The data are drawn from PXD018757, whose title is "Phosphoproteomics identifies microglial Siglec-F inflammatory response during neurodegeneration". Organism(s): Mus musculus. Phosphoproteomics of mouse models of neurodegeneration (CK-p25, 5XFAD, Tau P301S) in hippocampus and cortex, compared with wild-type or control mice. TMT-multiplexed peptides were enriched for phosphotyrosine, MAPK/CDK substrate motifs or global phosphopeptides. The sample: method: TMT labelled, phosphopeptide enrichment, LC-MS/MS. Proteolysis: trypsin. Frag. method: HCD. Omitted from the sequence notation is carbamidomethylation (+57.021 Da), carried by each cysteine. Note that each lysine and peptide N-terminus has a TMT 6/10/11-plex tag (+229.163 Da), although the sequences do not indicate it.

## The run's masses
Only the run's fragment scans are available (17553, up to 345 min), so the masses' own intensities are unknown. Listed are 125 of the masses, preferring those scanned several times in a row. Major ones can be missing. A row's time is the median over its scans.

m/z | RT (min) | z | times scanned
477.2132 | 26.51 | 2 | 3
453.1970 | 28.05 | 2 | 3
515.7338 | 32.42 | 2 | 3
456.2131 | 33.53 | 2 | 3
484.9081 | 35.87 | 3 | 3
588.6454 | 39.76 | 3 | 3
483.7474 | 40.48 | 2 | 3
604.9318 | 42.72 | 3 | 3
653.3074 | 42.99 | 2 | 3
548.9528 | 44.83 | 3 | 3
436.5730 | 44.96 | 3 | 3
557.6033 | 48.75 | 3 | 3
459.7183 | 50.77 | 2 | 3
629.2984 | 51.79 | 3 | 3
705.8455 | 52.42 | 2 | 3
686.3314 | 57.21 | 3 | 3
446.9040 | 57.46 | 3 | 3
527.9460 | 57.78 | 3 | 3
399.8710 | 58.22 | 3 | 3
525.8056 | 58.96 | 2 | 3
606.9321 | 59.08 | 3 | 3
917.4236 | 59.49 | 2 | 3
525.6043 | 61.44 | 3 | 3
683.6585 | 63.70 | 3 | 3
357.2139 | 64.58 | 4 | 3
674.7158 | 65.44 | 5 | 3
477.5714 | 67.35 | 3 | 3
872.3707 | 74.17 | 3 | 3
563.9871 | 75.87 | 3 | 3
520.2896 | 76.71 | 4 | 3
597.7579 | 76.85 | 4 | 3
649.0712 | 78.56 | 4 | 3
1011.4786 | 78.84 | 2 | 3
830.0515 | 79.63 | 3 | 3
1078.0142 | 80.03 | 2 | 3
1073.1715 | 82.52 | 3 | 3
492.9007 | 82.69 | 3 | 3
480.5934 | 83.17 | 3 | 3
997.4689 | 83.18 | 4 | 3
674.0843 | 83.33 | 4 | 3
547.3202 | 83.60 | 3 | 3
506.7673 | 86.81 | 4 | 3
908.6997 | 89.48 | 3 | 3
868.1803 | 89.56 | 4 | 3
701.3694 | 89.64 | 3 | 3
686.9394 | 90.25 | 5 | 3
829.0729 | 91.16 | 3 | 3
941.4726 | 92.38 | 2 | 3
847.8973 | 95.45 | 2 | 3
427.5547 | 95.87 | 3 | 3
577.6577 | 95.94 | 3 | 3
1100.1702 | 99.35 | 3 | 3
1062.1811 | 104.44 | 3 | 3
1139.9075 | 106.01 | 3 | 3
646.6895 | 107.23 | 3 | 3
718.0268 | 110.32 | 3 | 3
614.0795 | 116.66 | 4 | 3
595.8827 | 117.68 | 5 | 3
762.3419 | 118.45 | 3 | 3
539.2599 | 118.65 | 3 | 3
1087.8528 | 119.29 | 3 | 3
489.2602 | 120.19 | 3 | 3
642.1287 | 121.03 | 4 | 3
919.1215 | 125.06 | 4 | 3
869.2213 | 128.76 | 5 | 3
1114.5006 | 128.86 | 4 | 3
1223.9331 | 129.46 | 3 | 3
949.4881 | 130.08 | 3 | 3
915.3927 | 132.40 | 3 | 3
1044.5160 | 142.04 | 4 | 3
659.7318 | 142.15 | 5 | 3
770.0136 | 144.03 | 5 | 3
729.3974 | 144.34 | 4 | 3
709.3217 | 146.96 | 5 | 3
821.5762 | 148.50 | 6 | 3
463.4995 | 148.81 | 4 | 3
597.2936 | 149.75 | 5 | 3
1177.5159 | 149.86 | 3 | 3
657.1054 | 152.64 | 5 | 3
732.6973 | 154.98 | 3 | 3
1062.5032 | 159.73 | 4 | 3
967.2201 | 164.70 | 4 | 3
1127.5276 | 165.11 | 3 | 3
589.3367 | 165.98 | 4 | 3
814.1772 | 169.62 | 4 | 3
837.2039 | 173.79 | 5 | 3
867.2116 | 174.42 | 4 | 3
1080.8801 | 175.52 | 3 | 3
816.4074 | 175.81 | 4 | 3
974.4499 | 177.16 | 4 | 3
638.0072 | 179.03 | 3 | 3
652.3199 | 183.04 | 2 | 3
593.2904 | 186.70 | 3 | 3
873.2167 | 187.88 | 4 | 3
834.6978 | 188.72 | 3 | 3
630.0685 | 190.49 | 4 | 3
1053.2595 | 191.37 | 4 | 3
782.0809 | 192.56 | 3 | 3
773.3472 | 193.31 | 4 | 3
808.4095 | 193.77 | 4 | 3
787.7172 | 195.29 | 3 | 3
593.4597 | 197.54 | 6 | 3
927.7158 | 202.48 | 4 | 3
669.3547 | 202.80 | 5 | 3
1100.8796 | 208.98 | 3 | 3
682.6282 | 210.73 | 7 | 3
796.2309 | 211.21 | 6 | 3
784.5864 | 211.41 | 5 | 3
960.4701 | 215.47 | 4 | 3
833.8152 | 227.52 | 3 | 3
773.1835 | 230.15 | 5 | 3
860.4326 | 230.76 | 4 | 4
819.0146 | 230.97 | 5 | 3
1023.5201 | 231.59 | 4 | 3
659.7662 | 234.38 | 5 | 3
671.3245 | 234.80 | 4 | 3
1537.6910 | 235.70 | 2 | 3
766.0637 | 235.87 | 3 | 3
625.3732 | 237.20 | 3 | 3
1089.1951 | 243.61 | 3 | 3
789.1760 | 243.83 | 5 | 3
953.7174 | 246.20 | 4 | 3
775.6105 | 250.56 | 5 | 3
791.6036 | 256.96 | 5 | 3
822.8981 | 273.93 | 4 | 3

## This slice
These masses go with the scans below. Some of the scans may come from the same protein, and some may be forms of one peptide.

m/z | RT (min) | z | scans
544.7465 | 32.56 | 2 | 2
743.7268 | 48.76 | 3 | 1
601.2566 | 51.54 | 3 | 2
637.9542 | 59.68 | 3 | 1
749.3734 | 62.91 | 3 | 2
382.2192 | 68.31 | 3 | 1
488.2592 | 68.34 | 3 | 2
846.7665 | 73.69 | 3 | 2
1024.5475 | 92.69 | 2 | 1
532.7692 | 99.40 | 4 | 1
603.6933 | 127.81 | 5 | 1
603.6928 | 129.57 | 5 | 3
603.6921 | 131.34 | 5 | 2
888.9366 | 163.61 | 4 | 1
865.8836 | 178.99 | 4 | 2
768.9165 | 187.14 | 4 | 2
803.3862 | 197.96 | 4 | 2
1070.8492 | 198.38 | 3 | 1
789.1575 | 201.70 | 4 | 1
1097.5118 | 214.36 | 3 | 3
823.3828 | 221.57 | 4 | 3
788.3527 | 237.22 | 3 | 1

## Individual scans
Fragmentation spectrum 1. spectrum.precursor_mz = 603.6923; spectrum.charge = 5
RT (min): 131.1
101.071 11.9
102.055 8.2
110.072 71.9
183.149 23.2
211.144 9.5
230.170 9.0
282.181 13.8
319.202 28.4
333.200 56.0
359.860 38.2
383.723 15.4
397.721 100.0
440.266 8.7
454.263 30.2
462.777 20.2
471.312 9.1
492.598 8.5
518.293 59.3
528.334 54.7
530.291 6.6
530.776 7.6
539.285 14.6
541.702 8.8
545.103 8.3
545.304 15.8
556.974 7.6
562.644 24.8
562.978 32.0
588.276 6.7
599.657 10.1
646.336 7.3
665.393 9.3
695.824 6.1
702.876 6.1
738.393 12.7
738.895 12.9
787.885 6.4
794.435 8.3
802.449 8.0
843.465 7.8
Matched peaks: 794.435 y5; 397.721 y5++; 454.263 y6++ +I; 518.293 y7++ +Q; 646.336 y9-NH3++; 101.071 imm Q; 102.055 imm E; 230.170 tag ion
Candidate sequences:
* IMTGS[+79.9663]FEFPEEEWSQISEMAK (0.20)
* IMT[+79.9663]GSFEFPEEEWSQISEMAK (0.15)
* NEENFSCPLCSYTFAYRTQLER (0.10)

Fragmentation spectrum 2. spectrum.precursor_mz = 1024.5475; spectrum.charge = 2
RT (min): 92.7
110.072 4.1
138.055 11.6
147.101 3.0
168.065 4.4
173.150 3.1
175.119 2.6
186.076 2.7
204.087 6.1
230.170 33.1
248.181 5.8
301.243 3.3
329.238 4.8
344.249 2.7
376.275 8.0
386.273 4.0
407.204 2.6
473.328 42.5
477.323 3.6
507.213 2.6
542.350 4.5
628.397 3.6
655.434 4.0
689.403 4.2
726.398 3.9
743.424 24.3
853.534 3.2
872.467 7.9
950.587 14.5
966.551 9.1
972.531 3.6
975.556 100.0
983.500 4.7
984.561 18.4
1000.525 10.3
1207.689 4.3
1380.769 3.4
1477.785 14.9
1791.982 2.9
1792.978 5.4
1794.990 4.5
Matched peaks: 376.275 y1 +K; 473.328 y2 +P; 386.273 b1 +R; 628.397 b3 +LE; 743.424 b4 +D; 872.467 b5 +E; 1000.525 b6 +Q; 542.350 y3-H3PO4; 655.434 y4-H3PO4; 853.534 y6-H3PO4; 950.587 y7-H3PO4; 1207.689 y9-H3PO4; 726.398 b4-NH3; 983.500 b6-NH3; 1477.785 b11-H3PO4; 972.531 a6; 975.556 parent-H3PO4++; 230.170 tag ion
Candidate sequences:
* RLEDEQPPTLS[+79.9663]PK (0.98)

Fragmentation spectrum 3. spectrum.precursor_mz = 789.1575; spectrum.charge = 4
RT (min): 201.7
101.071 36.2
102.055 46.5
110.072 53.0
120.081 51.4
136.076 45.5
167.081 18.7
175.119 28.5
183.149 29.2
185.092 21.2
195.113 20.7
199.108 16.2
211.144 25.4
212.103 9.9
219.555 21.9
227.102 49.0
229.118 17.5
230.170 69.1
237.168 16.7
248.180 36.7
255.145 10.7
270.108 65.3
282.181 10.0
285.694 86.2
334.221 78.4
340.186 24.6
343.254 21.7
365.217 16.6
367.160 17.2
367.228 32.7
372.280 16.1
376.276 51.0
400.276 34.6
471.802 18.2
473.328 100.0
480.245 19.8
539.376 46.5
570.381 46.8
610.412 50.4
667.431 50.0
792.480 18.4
Matched peaks: 376.276 y1 +K; 473.328 y2 +P; 237.168 y2++; 570.381 y3 +P; 285.694 y3++; 667.431 y4 +P; 334.221 y4++; 400.276 b2 +GI; 610.412 b4 +PL; 372.280 a2; 270.108 internal-PGD; 340.186 internal-PEL; 367.160 internal-PGDP; 480.245 internal-PGDPL; 102.055 imm E; 230.170 tag ion
Candidate sequences:
* GIPLPT[+79.9663]GDTS[+79.9663]PEPELLPGDPLPPPK isolated at M+1 (0.55)
* GIPLPTGDT[+79.9663]S[+79.9663]PEPELLPGDPLPPPK isolated at M+1 (0.25)
* GIPLPT[+79.9663]GDT[+79.9663]SPEPELLPGDPLPPPK isolated at M+1 (0.10)
Positional isomers that this scan does not fully resolve.

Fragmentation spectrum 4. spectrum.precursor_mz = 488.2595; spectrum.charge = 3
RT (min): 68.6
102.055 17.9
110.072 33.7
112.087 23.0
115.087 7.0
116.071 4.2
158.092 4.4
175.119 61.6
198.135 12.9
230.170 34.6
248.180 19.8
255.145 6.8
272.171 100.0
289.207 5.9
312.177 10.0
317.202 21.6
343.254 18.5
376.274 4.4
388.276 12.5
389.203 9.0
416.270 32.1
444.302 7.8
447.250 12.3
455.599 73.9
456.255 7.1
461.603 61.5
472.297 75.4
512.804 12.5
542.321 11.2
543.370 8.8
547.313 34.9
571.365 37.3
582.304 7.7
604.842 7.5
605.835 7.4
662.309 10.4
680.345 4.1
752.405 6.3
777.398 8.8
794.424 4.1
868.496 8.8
Matched peaks: 175.119 y1 +R; 272.171 y2 +P; 343.254 b1 +L; 472.297 b2 +E; 571.365 b3 +V; 868.496 b6 +PAE; 512.804 b7++ +R; 158.092 y1-NH3; 255.145 y2-NH3; 794.424 y7-H3PO4; 447.250 y8-H3PO4++; 547.313 b8-H3PO4++; 444.302 a2; 543.370 a3; 455.599 parent-H3PO4+++; 102.055 imm E; 112.087 imm R-NH3; 230.170 tag ion
Candidate sequences:
* LEVPAERS[+79.9663]PR (0.99)

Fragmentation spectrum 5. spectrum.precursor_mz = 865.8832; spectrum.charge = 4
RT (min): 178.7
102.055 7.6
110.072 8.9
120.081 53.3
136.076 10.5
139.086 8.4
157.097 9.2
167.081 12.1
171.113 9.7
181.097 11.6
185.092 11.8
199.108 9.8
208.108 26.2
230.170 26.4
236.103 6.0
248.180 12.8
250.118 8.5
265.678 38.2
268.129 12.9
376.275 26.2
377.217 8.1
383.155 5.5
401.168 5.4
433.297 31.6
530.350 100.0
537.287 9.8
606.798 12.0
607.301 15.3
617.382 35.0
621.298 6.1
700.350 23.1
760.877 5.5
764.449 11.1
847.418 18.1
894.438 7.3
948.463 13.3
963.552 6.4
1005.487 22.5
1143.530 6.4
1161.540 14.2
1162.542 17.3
Matched peaks: nothing assigned
Candidate sequences: none found

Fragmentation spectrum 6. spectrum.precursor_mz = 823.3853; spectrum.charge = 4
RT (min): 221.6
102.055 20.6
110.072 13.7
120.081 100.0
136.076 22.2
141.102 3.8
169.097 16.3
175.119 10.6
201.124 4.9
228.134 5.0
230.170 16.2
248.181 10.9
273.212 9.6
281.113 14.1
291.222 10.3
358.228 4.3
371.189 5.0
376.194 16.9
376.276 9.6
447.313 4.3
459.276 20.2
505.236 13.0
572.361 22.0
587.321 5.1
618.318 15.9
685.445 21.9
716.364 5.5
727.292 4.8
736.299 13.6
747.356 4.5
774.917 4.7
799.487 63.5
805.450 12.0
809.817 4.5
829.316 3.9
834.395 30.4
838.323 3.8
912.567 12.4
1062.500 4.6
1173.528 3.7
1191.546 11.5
Matched peaks: 175.119 y1 +R; 376.194 y3 +SN; 505.236 y4 +E; 618.318 y5 +I; 747.356 y6 +E; 834.395 y7 +S; 1062.500 y9 +DI; 1191.546 y10 +E; 358.228 b1 +Q; 459.276 b2 +T; 572.361 b3 +L; 685.445 b4 +I; 799.487 b5 +N; 912.567 b6 +I; 1173.528 y10-H2O; 141.102 internal-PA-CO; 169.097 internal-PA; 201.124 internal-IS; 228.134 internal-IN; 102.055 imm E; 230.170 tag ion
Candidate sequences:
* QTLINIPALNDS[+79.9663]DS[+79.9663]EVEDISEIESNR (0.99)

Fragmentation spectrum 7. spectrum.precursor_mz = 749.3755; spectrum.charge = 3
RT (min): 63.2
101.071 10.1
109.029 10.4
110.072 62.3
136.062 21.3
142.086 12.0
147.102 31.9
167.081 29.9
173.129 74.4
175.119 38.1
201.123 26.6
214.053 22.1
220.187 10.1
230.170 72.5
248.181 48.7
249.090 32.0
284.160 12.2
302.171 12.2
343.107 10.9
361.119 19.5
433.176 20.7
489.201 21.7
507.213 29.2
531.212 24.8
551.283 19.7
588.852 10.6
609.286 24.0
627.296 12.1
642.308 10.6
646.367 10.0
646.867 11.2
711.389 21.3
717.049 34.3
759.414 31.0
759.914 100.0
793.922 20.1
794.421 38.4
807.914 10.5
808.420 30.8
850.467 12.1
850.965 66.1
Matched peaks: nothing assigned
Candidate sequences: unknown

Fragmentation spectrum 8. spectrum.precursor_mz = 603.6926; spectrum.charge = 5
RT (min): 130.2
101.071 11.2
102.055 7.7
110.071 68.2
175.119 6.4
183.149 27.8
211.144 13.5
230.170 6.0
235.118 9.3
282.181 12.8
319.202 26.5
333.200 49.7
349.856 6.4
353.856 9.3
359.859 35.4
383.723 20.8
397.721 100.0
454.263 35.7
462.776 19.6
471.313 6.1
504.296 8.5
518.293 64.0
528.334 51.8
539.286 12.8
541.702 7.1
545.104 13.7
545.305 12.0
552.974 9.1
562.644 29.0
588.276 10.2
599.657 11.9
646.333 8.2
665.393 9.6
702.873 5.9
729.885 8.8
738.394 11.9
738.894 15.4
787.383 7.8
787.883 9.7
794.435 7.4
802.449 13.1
Matched peaks: 794.435 y5; 397.721 y5++; 454.263 y6++ +I; 518.293 y7++ +Q; 646.333 y9-NH3++; 101.071 imm Q; 102.055 imm E; 230.170 tag ion
Candidate sequences:
* IMTGS[+79.9663]FEFPEEEWSQISEMAK (0.20)
* IMT[+79.9663]GSFEFPEEEWSQISEMAK (0.15)
* HLACSEIRAAS[+79.9663]LSGDCSLVNELFR (0.05)

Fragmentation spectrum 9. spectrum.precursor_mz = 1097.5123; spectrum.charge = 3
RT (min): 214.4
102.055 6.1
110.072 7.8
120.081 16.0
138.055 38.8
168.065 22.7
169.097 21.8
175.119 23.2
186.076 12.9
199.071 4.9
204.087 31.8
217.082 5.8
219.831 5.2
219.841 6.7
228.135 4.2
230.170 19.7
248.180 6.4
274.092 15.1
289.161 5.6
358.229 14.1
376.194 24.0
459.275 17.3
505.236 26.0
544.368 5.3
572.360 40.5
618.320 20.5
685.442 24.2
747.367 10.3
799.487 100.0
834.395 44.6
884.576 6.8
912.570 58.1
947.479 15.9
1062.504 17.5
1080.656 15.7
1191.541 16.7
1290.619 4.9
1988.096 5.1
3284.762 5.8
Same neutral mass as scan 6, in a different charge state, but 7 min earlier. The peaks in common include that scan's y1, y3, y4, y5, y6, y7, y9 and y10.
Matched peaks: 175.119 y1 +R; 289.161 y2 +N; 376.194 y3 +S; 505.236 y4 +E; 618.320 y5 +I; 747.367 y6 +E; 834.395 y7 +S; 947.479 y8 +I; 1062.504 y9 +D; 1191.541 y10 +E; 1290.619 y11 +V; 358.229 b1 +Q; 459.275 b2 +T; 572.360 b3 +L; 685.442 b4 +I; 799.487 b5 +N; 912.570 b6 +I; 1080.656 b8 +PA; 544.368 a3; 884.576 a6; 169.097 internal-PA; 199.071 internal-SE-H2O; 217.082 internal-SE; 228.135 internal-IN; 102.055 imm E; 230.170 tag ion
Candidate sequences:
* QTLINIPALNDS[+79.9663]DS[+79.9663]EVEDISEIESNR (0.99)

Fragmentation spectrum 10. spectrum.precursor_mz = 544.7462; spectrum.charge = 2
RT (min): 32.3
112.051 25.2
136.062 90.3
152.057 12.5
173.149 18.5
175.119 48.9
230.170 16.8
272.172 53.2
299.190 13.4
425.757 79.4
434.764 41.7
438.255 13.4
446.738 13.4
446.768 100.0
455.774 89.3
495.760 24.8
Matched peaks: nothing assigned
Candidate sequences: none found

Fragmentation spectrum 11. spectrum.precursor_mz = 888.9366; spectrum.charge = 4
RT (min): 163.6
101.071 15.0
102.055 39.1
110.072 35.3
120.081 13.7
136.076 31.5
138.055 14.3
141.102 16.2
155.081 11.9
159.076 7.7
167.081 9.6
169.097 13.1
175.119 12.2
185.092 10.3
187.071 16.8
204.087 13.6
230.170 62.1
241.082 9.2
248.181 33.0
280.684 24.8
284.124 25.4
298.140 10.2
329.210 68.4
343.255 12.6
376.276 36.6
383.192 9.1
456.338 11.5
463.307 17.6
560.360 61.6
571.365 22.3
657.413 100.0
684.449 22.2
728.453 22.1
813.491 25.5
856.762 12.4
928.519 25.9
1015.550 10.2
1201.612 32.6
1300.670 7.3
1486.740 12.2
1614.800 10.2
Matched peaks: 376.276 y1 +K; 463.307 y2 +S; 560.360 y3 +P; 280.684 y3++; 657.413 y4 +P; 329.210 y4++; 728.453 y5 +A; 343.255 b1 +L; 456.338 b2 +I; 571.365 b3 +D; 684.449 b4 +L; 813.491 b5 +E; 928.519 b6 +D; 1015.550 b7 +S; 1201.612 b9 +AD; 1486.740 b12 +VGE; 1614.800 b13 +Q; 141.102 internal-PA-CO; 155.081 internal-PG; 159.076 internal-SA; 167.081 internal-PS-H2O; 169.097 internal-PA; 185.092 internal-PS; 187.071 internal-AD; 284.124 internal-PGE; 298.140 internal-PAE; 383.192 internal-PGEV; 101.071 imm Q; 102.055 imm E; 136.076 imm Y; 230.170 tag ion
Candidate sequences:
* LIDLEDSADVGEQPGEVGYSGS[+79.9663]PAEAPPSK (0.75)
* LIDLEDSADVGEQPGEVGYS[+79.9663]GSPAEAPPSK (0.20)
* LIDLEDSADVGEQPGEVGY[+79.9663]SGSPAEAPPSK (0.05)
Positional isomers that this scan does not fully resolve.

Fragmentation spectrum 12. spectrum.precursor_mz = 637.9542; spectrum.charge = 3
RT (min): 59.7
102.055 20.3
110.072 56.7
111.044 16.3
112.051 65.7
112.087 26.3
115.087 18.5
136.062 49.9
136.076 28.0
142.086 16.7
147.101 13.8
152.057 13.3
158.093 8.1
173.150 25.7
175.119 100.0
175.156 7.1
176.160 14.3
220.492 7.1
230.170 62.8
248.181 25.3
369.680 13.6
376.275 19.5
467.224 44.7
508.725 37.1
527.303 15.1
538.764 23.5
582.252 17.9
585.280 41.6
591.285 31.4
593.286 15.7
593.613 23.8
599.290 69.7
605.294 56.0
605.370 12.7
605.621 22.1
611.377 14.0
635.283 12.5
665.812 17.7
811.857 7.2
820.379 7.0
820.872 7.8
Matched peaks: 175.119 y1 +R; 467.224 y3 +YE; 582.252 y4 +D; 369.680 y5++ +R; 508.725 y7++ +YD; 158.093 y1-NH3; 635.283 y9-H2O++; 527.303 b3-H3PO4; 538.764 b7-H3PO4++; 820.379 b11-H3PO4++; 605.294 parent-H3PO4+++; 102.055 imm E; 112.087 imm R-NH3; 136.076 imm Y; 230.170 tag ion
Candidate sequences:
* S[+79.9663]IDRDYDRDYER (0.99)

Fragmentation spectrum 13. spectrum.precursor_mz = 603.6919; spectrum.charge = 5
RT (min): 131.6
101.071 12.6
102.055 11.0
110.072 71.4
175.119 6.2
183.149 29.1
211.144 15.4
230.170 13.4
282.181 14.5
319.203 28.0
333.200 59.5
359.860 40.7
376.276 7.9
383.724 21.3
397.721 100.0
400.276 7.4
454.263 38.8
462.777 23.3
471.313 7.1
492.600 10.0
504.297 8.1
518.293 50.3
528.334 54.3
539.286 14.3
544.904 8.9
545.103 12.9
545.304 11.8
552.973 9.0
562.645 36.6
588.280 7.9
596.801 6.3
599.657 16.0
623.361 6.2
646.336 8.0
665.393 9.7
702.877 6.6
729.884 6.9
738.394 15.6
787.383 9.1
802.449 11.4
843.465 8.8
Matched peaks: 376.276 y1 +K; 397.721 y5++; 454.263 y6++ +I; 518.293 y7++ +Q; 646.336 y9-NH3++; 101.071 imm Q; 102.055 imm E; 230.170 tag ion
Candidate sequences:
* IMTGS[+79.9663]FEFPEEEWSQISEMAK (0.25)
* IMT[+79.9663]GSFEFPEEEWSQISEMAK (0.15)
* NEENFSCPLCSYTFAYRTQLER (0.05)

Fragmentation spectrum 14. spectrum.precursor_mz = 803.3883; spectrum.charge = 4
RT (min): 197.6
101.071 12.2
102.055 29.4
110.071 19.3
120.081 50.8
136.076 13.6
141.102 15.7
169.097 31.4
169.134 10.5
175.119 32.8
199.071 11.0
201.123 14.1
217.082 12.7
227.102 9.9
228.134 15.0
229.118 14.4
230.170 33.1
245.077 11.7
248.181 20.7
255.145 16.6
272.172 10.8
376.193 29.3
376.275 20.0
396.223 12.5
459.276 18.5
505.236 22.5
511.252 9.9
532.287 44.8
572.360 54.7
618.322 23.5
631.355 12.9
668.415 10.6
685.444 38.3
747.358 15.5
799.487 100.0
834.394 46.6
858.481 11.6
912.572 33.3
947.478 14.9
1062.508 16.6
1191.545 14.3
Relative to scan 6, the neutral mass is about 79.99 Da lighter. Recurring here: that scan's y1, y3, y4, y5, y6, y7, y9 and y10.
Matched peaks: 175.119 y1 +R; 376.193 y3 +SN; 505.236 y4 +E; 618.322 y5 +I; 747.358 y6 +E; 834.394 y7 +S; 947.478 y8 +I; 1062.508 y9 +D; 1191.545 y10 +E; 459.276 b2 +QT; 572.360 b3 +L; 685.444 b4 +I; 799.487 b5 +N; 912.572 b6 +I; 668.415 b4-NH3; 141.102 internal-PA-CO; 169.097 internal-PA; 199.071 internal-SE-H2O; 201.123 internal-IS; 217.082 internal-SE; 228.134 internal-IN; 229.118 internal-EV; 245.077 internal-ED; 396.223 internal-NIPA; 511.252 internal-PALND; 101.071 imm Q; 102.055 imm E; 230.170 tag ion
Candidate sequences:
* QTLINIPALNDS[+79.9663]DSEVEDISEIESNR (0.50)
* QTLINIPALNDSDS[+79.9663]EVEDISEIESNR (0.50)
Positional isomers that this scan does not fully resolve.

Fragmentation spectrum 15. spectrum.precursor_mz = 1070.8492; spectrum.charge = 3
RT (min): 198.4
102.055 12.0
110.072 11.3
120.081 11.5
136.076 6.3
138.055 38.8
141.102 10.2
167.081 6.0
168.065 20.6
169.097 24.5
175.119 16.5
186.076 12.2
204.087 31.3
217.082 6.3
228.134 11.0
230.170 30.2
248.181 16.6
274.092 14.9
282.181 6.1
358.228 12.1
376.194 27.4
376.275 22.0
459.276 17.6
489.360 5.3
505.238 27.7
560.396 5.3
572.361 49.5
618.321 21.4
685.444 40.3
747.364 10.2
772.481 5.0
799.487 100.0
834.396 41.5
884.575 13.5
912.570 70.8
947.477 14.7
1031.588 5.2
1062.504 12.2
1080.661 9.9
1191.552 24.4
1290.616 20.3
Compared with scan 6, the neutral mass is about 79.99 Da lighter. The peaks in common include that scan's y1, y3, y4, y5, y6, y7, y9 and y10.
Matched peaks: 175.119 y1 +R; 376.194 y3 +SN; 505.238 y4 +E; 618.321 y5 +I; 747.364 y6 +E; 834.396 y7 +S; 947.477 y8 +I; 1062.504 y9 +D; 1191.552 y10 +E; 1290.616 y11 +V; 358.228 b1 +Q; 459.276 b2 +T; 572.361 b3 +L; 685.444 b4 +I; 799.487 b5 +N; 912.570 b6 +I; 1080.661 b8 +PA; 884.575 a6; 141.102 internal-PA-CO; 169.097 internal-PA; 217.082 internal-SE; 228.134 internal-IN; 282.181 internal-IPA; 102.055 imm E; 230.170 tag ion
Candidate sequences:
* QTLINIPALNDS[+79.9663]DSEVEDISEIESNR (0.50)
* QTLINIPALNDSDS[+79.9663]EVEDISEIESNR (0.45)
Positional isomers that this scan does not fully resolve.

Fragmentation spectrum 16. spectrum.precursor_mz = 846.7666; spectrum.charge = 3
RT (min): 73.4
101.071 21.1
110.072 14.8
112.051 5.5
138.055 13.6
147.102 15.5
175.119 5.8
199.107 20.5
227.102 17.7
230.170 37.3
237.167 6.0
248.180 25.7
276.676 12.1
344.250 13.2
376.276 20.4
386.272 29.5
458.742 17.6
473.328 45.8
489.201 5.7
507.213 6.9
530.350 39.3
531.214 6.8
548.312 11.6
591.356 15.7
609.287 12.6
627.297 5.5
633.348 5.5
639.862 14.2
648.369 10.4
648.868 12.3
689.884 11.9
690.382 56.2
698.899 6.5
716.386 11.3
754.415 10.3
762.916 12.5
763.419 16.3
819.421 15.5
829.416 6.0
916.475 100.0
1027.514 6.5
Matched peaks: 376.276 y1 +K; 473.328 y2 +P; 237.167 y2++; 530.350 y3 +G; 690.382 y4 +C; 819.421 y5 +E; 916.475 y6 +P; 458.742 y6++; 386.272 b1 +R; 1027.514 y7-NH3; 276.676 b3-H3PO4++; 548.312 b9-H3PO4++; 648.369 b11-H3PO4++; 762.916 b13-H3PO4++; 199.107 internal-PE-CO; 227.102 internal-PE; 101.071 imm Q; 230.170 tag ion; 648.868 b11-H3PO4++ M+1; 763.419 b13-H3PO4++ M+1
Candidate sequences:
* RPS[+79.9663]VTQGTGLSTQPECGPK (0.75)
* RPSVTQGT[+79.9663]GLSTQPECGPK (0.15)
* RPSVT[+79.9663]QGTGLSTQPECGPK (0.05)
Positional isomers that this scan does not fully resolve.

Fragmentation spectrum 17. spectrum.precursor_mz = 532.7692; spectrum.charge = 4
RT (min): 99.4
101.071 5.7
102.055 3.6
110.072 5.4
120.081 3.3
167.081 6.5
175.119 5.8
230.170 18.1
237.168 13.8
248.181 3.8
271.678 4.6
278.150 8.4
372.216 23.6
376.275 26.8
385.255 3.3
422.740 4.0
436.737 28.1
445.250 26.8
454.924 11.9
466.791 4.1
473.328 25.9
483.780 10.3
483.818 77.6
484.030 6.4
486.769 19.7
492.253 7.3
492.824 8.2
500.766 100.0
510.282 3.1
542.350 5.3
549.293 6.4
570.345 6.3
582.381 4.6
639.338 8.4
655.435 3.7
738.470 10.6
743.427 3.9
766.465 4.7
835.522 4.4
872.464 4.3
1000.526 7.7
Relative to scan 2, the neutral mass is about 79.97 Da heavier. The peaks in common include that scan's b4, b5, b6, y1 and y2.
Matched peaks: 376.275 y1 +K; 473.328 y2 +P; 237.168 y2++; 743.427 b4; 372.216 b4++; 872.464 b5 +E; 436.737 b5++; 1000.526 b6 +Q; 500.766 b6++; 549.293 b7++ +P; 542.350 y3-H3PO4; 271.678 y3-H3PO4++; 655.435 y4-H3PO4; 492.253 b6-NH3++; 639.338 b9-H3PO4++; 101.071 imm Q; 102.055 imm E; 230.170 tag ion
Candidate sequences:
* RLEDEQPPT[+79.9663]LS[+79.9663]PK (0.99)

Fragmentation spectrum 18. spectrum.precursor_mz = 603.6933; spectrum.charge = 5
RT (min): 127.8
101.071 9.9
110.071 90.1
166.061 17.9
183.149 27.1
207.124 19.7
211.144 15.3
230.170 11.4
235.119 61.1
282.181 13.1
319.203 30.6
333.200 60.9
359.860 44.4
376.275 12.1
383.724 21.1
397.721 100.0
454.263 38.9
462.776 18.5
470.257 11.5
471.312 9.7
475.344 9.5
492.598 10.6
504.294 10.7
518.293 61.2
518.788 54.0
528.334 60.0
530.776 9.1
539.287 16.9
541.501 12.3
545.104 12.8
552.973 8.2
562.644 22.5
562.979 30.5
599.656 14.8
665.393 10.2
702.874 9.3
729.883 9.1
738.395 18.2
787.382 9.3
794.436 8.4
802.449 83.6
Matched peaks: 376.275 y1 +K; 794.436 y5; 397.721 y5++; 454.263 y6++ +I; 518.293 y7++ +Q; 101.071 imm Q; 230.170 tag ion
Candidate sequences:
* IMTGS[+79.9663]FEFPEEEWSQISEMAK (0.20)
* IMT[+79.9663]GSFEFPEEEWSQISEMAK (0.15)
Positional isomers that this scan does not fully resolve.

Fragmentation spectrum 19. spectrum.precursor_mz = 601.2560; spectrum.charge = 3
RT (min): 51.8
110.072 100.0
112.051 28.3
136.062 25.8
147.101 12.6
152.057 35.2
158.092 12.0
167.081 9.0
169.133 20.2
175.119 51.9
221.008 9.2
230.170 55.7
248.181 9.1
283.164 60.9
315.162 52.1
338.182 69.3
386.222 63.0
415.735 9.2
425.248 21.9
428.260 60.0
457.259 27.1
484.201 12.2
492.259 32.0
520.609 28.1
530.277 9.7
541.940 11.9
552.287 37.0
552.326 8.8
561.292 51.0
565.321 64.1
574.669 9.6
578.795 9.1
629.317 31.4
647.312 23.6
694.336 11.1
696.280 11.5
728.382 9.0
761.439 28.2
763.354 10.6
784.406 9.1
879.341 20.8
Matched peaks: 175.119 y1 +R; 492.259 y4 +GM[+15.9949]L; 629.317 y5 +H; 315.162 y5++; 728.382 y6 +V; 484.201 b2 +SS[+79.9663]; 696.280 b4 +PD; 158.092 y1-NH3; 428.260 y4-CH4SO; 565.321 y5-CH4SO; 283.164 y5-CH4SO++; 761.439 y7-CH4SO; 386.222 b2-H3PO4; 879.341 b6-H3PO4; 110.072 imm H; 230.170 tag ion
Candidate sequences:
* SS[+79.9663]PDNS[+79.9663]PVHGM[+15.9949]LR (0.85)
* S[+79.9663]SPDNS[+79.9663]PVHGM[+15.9949]LR (0.15)
Positional isomers that this scan does not fully resolve.

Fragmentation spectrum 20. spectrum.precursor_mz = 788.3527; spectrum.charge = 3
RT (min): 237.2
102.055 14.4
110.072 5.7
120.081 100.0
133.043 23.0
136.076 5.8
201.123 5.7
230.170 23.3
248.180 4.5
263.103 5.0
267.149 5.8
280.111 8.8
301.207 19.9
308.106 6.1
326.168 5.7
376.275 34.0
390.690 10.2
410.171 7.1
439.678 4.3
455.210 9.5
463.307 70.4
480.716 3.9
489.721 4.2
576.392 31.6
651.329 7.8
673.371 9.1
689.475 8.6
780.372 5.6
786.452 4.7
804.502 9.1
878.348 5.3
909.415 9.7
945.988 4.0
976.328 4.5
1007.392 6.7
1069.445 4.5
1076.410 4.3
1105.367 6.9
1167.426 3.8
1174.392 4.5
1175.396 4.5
Matched peaks: 376.275 y1 +K; 463.307 y2 +S; 576.392 y3 +L; 689.475 y4 +L; 804.502 y5 +D; 301.207 b1 +A; 976.328 b6; 1105.367 b7 +E; 878.348 b6-H3PO4; 1007.392 b7-H3PO4; 1167.426 b8-H3PO4; 201.123 internal-LS; 263.103 internal-FD; 280.111 internal-CF-CO; 308.106 internal-CF; 410.171 internal-FFD; 102.055 imm E; 120.081 imm F; 133.043 imm C(cam); 230.170 tag ion
Candidate sequences:
* APS[+79.9663]S[+79.9663]DEECFFDLLSK (0.99)

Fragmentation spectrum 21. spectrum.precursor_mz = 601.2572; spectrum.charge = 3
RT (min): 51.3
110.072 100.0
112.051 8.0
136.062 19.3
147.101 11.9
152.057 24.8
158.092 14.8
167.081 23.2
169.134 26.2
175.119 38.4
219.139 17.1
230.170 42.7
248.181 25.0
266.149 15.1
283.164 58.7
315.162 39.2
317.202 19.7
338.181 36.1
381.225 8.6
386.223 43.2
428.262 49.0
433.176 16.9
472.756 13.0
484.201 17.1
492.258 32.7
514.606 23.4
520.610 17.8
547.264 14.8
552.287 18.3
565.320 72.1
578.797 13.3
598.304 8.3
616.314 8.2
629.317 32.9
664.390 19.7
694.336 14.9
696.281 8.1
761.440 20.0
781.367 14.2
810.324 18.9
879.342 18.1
The same precursor as scan 19. The peaks in common include that scan's b2, b4, y1, y4, y5 and y5++.
Matched peaks: 175.119 y1 +R; 492.258 y4 +GM[+15.9949]L; 629.317 y5 +H; 315.162 y5++; 317.202 b1 +S; 484.201 b2 +S[+79.9663]; 696.281 b4 +PD; 810.324 b5 +N; 158.092 y1-NH3; 428.262 y4-CH4SO; 565.320 y5-CH4SO; 283.164 y5-CH4SO++; 664.390 y6-CH4SO; 761.440 y7-CH4SO; 386.223 b2-H3PO4; 598.304 b4-H3PO4; 879.342 b6-H3PO4; 110.072 imm H; 230.170 tag ion
Candidate sequences:
* SS[+79.9663]PDNS[+79.9663]PVHGM[+15.9949]LR (0.98)

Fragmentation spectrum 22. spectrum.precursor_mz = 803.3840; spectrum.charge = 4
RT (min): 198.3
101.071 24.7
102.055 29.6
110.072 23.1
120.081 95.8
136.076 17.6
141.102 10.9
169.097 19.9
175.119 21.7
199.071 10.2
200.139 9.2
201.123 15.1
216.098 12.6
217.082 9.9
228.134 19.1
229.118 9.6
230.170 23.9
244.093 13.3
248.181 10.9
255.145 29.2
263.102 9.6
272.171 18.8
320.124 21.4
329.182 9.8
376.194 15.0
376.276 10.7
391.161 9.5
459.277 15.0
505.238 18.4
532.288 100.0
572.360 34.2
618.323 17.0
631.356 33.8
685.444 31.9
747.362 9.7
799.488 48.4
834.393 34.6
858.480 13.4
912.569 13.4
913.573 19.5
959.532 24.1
Matched peaks: 175.119 y1 +R; 376.194 y3 +SN; 505.238 y4 +E; 618.323 y5 +I; 747.362 y6 +E; 834.393 y7 +S; 459.277 b2 +QT; 572.360 b3 +L; 685.444 b4 +I; 799.488 b5 +N; 912.569 b6 +I; 101.071 imm Q; 102.055 imm E; 230.170 tag ion
Candidate sequences:
* QTLINIPALNDS[+79.9663]DSEVEDISEIESNR (0.45)
* QTLINIPALNDSDS[+79.9663]EVEDISEIESNR (0.45)
Positional isomers that this scan does not fully resolve.

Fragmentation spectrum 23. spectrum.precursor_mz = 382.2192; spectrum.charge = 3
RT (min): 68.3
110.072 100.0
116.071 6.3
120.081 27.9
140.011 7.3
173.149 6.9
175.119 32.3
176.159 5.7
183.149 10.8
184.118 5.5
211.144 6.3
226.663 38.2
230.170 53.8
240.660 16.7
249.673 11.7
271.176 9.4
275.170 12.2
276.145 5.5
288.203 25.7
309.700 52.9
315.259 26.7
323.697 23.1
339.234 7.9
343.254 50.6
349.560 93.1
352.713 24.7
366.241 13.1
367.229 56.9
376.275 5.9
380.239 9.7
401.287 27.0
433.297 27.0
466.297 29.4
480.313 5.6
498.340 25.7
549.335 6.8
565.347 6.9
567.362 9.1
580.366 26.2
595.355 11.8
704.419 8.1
Matched peaks: 175.119 y1 +R; 288.203 y2 +I; 401.287 y3 +I; 498.340 y4 +P; 249.673 y4++; 343.254 b1 +I; 480.313 b2 +H; 240.660 b2++; 271.176 y2-NH3; 567.362 y5-H3PO4; 704.419 y6-H3PO4; 352.713 y6-H3PO4++; 549.335 b3-H3PO4; 275.170 b3-H3PO4++; 323.697 b4-H3PO4++; 380.239 b5-H3PO4++; 315.259 a1; 349.560 parent-H3PO4+++; 183.149 internal-PI-CO; 211.144 internal-PI; 110.072 imm H; 230.170 tag ion
Candidate sequences:
* IHS[+79.9663]PIIR (0.95)

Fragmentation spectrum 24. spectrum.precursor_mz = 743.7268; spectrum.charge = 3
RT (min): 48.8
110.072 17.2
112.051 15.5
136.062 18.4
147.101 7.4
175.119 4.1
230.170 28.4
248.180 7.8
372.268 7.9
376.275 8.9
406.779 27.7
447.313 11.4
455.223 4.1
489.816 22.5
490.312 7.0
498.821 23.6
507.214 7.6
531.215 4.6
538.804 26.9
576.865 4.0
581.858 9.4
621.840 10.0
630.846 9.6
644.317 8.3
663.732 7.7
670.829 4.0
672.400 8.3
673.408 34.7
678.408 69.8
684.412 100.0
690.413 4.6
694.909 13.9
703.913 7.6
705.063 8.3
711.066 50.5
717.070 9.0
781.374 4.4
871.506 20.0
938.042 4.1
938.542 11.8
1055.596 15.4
Matched peaks: 376.275 y1 +K; 447.313 y2 +A; 673.408 y4 +PE; 871.506 y6 +PT; 1055.596 y8 +PS; 372.268 b2++ +KR; 406.779 b3-H3PO4++; 538.804 b5-H3PO4++; 630.846 b7-H3PO4++; 670.829 b7-H2O++; 711.066 parent-H3PO4+++; 230.170 tag ion
Candidate sequences:
* KRS[+79.9663]PS[+79.9663]PSPTPEAK (0.95)

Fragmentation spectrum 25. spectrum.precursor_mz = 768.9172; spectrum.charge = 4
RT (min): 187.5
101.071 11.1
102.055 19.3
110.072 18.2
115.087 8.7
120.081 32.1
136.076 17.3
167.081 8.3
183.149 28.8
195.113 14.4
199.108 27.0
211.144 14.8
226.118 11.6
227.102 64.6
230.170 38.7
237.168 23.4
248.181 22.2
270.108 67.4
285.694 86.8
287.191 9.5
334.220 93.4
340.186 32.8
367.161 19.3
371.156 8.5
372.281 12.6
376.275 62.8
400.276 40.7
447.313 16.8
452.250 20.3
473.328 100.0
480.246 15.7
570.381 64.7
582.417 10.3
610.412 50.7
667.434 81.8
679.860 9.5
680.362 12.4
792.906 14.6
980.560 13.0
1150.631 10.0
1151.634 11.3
Matched peaks: 376.275 y1 +K; 473.328 y2 +P; 237.168 y2++; 570.381 y3 +P; 285.694 y3++; 667.434 y4 +P; 334.220 y4++; 287.191 b1 +G; 400.276 b2 +I; 610.412 b4 +PL; 980.560 b8; 1150.631 b10-H3PO4; 372.281 a2; 582.417 a4; 183.149 internal-IP-CO; 195.113 internal-PP; 199.108 internal-PT; 211.144 internal-IP; 227.102 internal-PE; 270.108 internal-PGD; 340.186 internal-PEL; 367.161 internal-PGDP; 371.156 internal-PTGD; 480.246 internal-PGDPL; 102.055 imm E; 230.170 tag ion; 1151.634 b10-H3PO4 M+1
Candidate sequences:
* GIPLPTGDTS[+79.9663]PEPELLPGDPLPPPK (0.70)
* GIPLPTGDT[+79.9663]SPEPELLPGDPLPPPK (0.15)
Positional isomers that this scan does not fully resolve.

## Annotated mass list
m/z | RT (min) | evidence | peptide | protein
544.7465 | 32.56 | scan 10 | unknown | -
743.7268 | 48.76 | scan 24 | KRS[+79.9663]PS[+79.9663]PSPTPEAK | Smarcc2
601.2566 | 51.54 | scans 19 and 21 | SS[+79.9663]PDNS[+79.9663]PVHGM[+15.9949]LR | Kcnma1
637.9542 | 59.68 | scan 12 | S[+79.9663]IDRDYDRDYER | Tjp2
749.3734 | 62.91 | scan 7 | unknown | -
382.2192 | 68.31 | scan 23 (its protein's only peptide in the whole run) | IHS[+79.9663]PIIR | Brd4 (rests on one peptide)
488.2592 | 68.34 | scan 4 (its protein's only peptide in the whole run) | LEVPAERS[+79.9663]PR | Rasal2 (rests on one peptide)
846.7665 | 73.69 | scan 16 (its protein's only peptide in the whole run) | RPS[+79.9663]VTQGTGLSTQPECGPK (site uncertain) | Gba2 (rests on one peptide)
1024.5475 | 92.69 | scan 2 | RLEDEQPPTLS[+79.9663]PK | Kcnma1
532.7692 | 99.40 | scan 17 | RLEDEQPPT[+79.9663]LS[+79.9663]PK | Kcnma1
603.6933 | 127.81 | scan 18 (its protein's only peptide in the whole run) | IMTGS[+79.9663]FEFPEEEWSQISEMAK (only a guess) | Mapkapk5, if the peptide is right (rests on one peptide)
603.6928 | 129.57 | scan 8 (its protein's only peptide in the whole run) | IMTGS[+79.9663]FEFPEEEWSQISEMAK (only a guess) | Mapkapk5, if the peptide is right (rests on one peptide)
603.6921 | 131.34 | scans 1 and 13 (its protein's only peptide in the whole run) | IMTGS[+79.9663]FEFPEEEWSQISEMAK (only a guess) | Mapkapk5, if the peptide is right (rests on one peptide)
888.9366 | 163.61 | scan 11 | LIDLEDSADVGEQPGEVGYSGS[+79.9663]PAEAPPSK (site uncertain) | Reps1
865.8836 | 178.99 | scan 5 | unknown | -
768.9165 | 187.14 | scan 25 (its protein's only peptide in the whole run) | GIPLPTGDTS[+79.9663]PEPELLPGDPLPPPK (site uncertain) | Eif3g (rests on one peptide)
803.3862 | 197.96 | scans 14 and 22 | QTLINIPALNDS[+79.9663]DSEVEDISEIESNR (site uncertain) | Tjp2
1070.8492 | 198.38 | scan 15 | QTLINIPALNDS[+79.9663]DSEVEDISEIESNR (site uncertain) | Tjp2
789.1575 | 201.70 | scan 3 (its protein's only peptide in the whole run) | GIPLPT[+79.9663]GDTS[+79.9663]PEPELLPGDPLPPPK isolated at M+1 (site uncertain) | Eif3g (rests on one peptide)
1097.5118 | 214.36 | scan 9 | QTLINIPALNDS[+79.9663]DS[+79.9663]EVEDISEIESNR | Tjp2
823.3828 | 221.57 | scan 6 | QTLINIPALNDS[+79.9663]DS[+79.9663]EVEDISEIESNR | Tjp2
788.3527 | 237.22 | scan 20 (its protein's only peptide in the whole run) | APS[+79.9663]S[+79.9663]DEECFFDLLSK | Gpsm1 (rests on one peptide)

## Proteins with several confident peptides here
- Scans 2, 17, 19 and 21: 2 peptides of Calcium-activated potassium channel subunit alpha-1 (Kcnma1, Q08460). These scans cover residues 701-713 and 923-935 of its 1209 residues.
- Scans 6, 9, 12, 14, 15 and 22: 2 peptides of Tight junction protein 2 (Tjp2, Q9Z0U1). These scans cover residues 213-224 and 367-392 of its 1167 residues.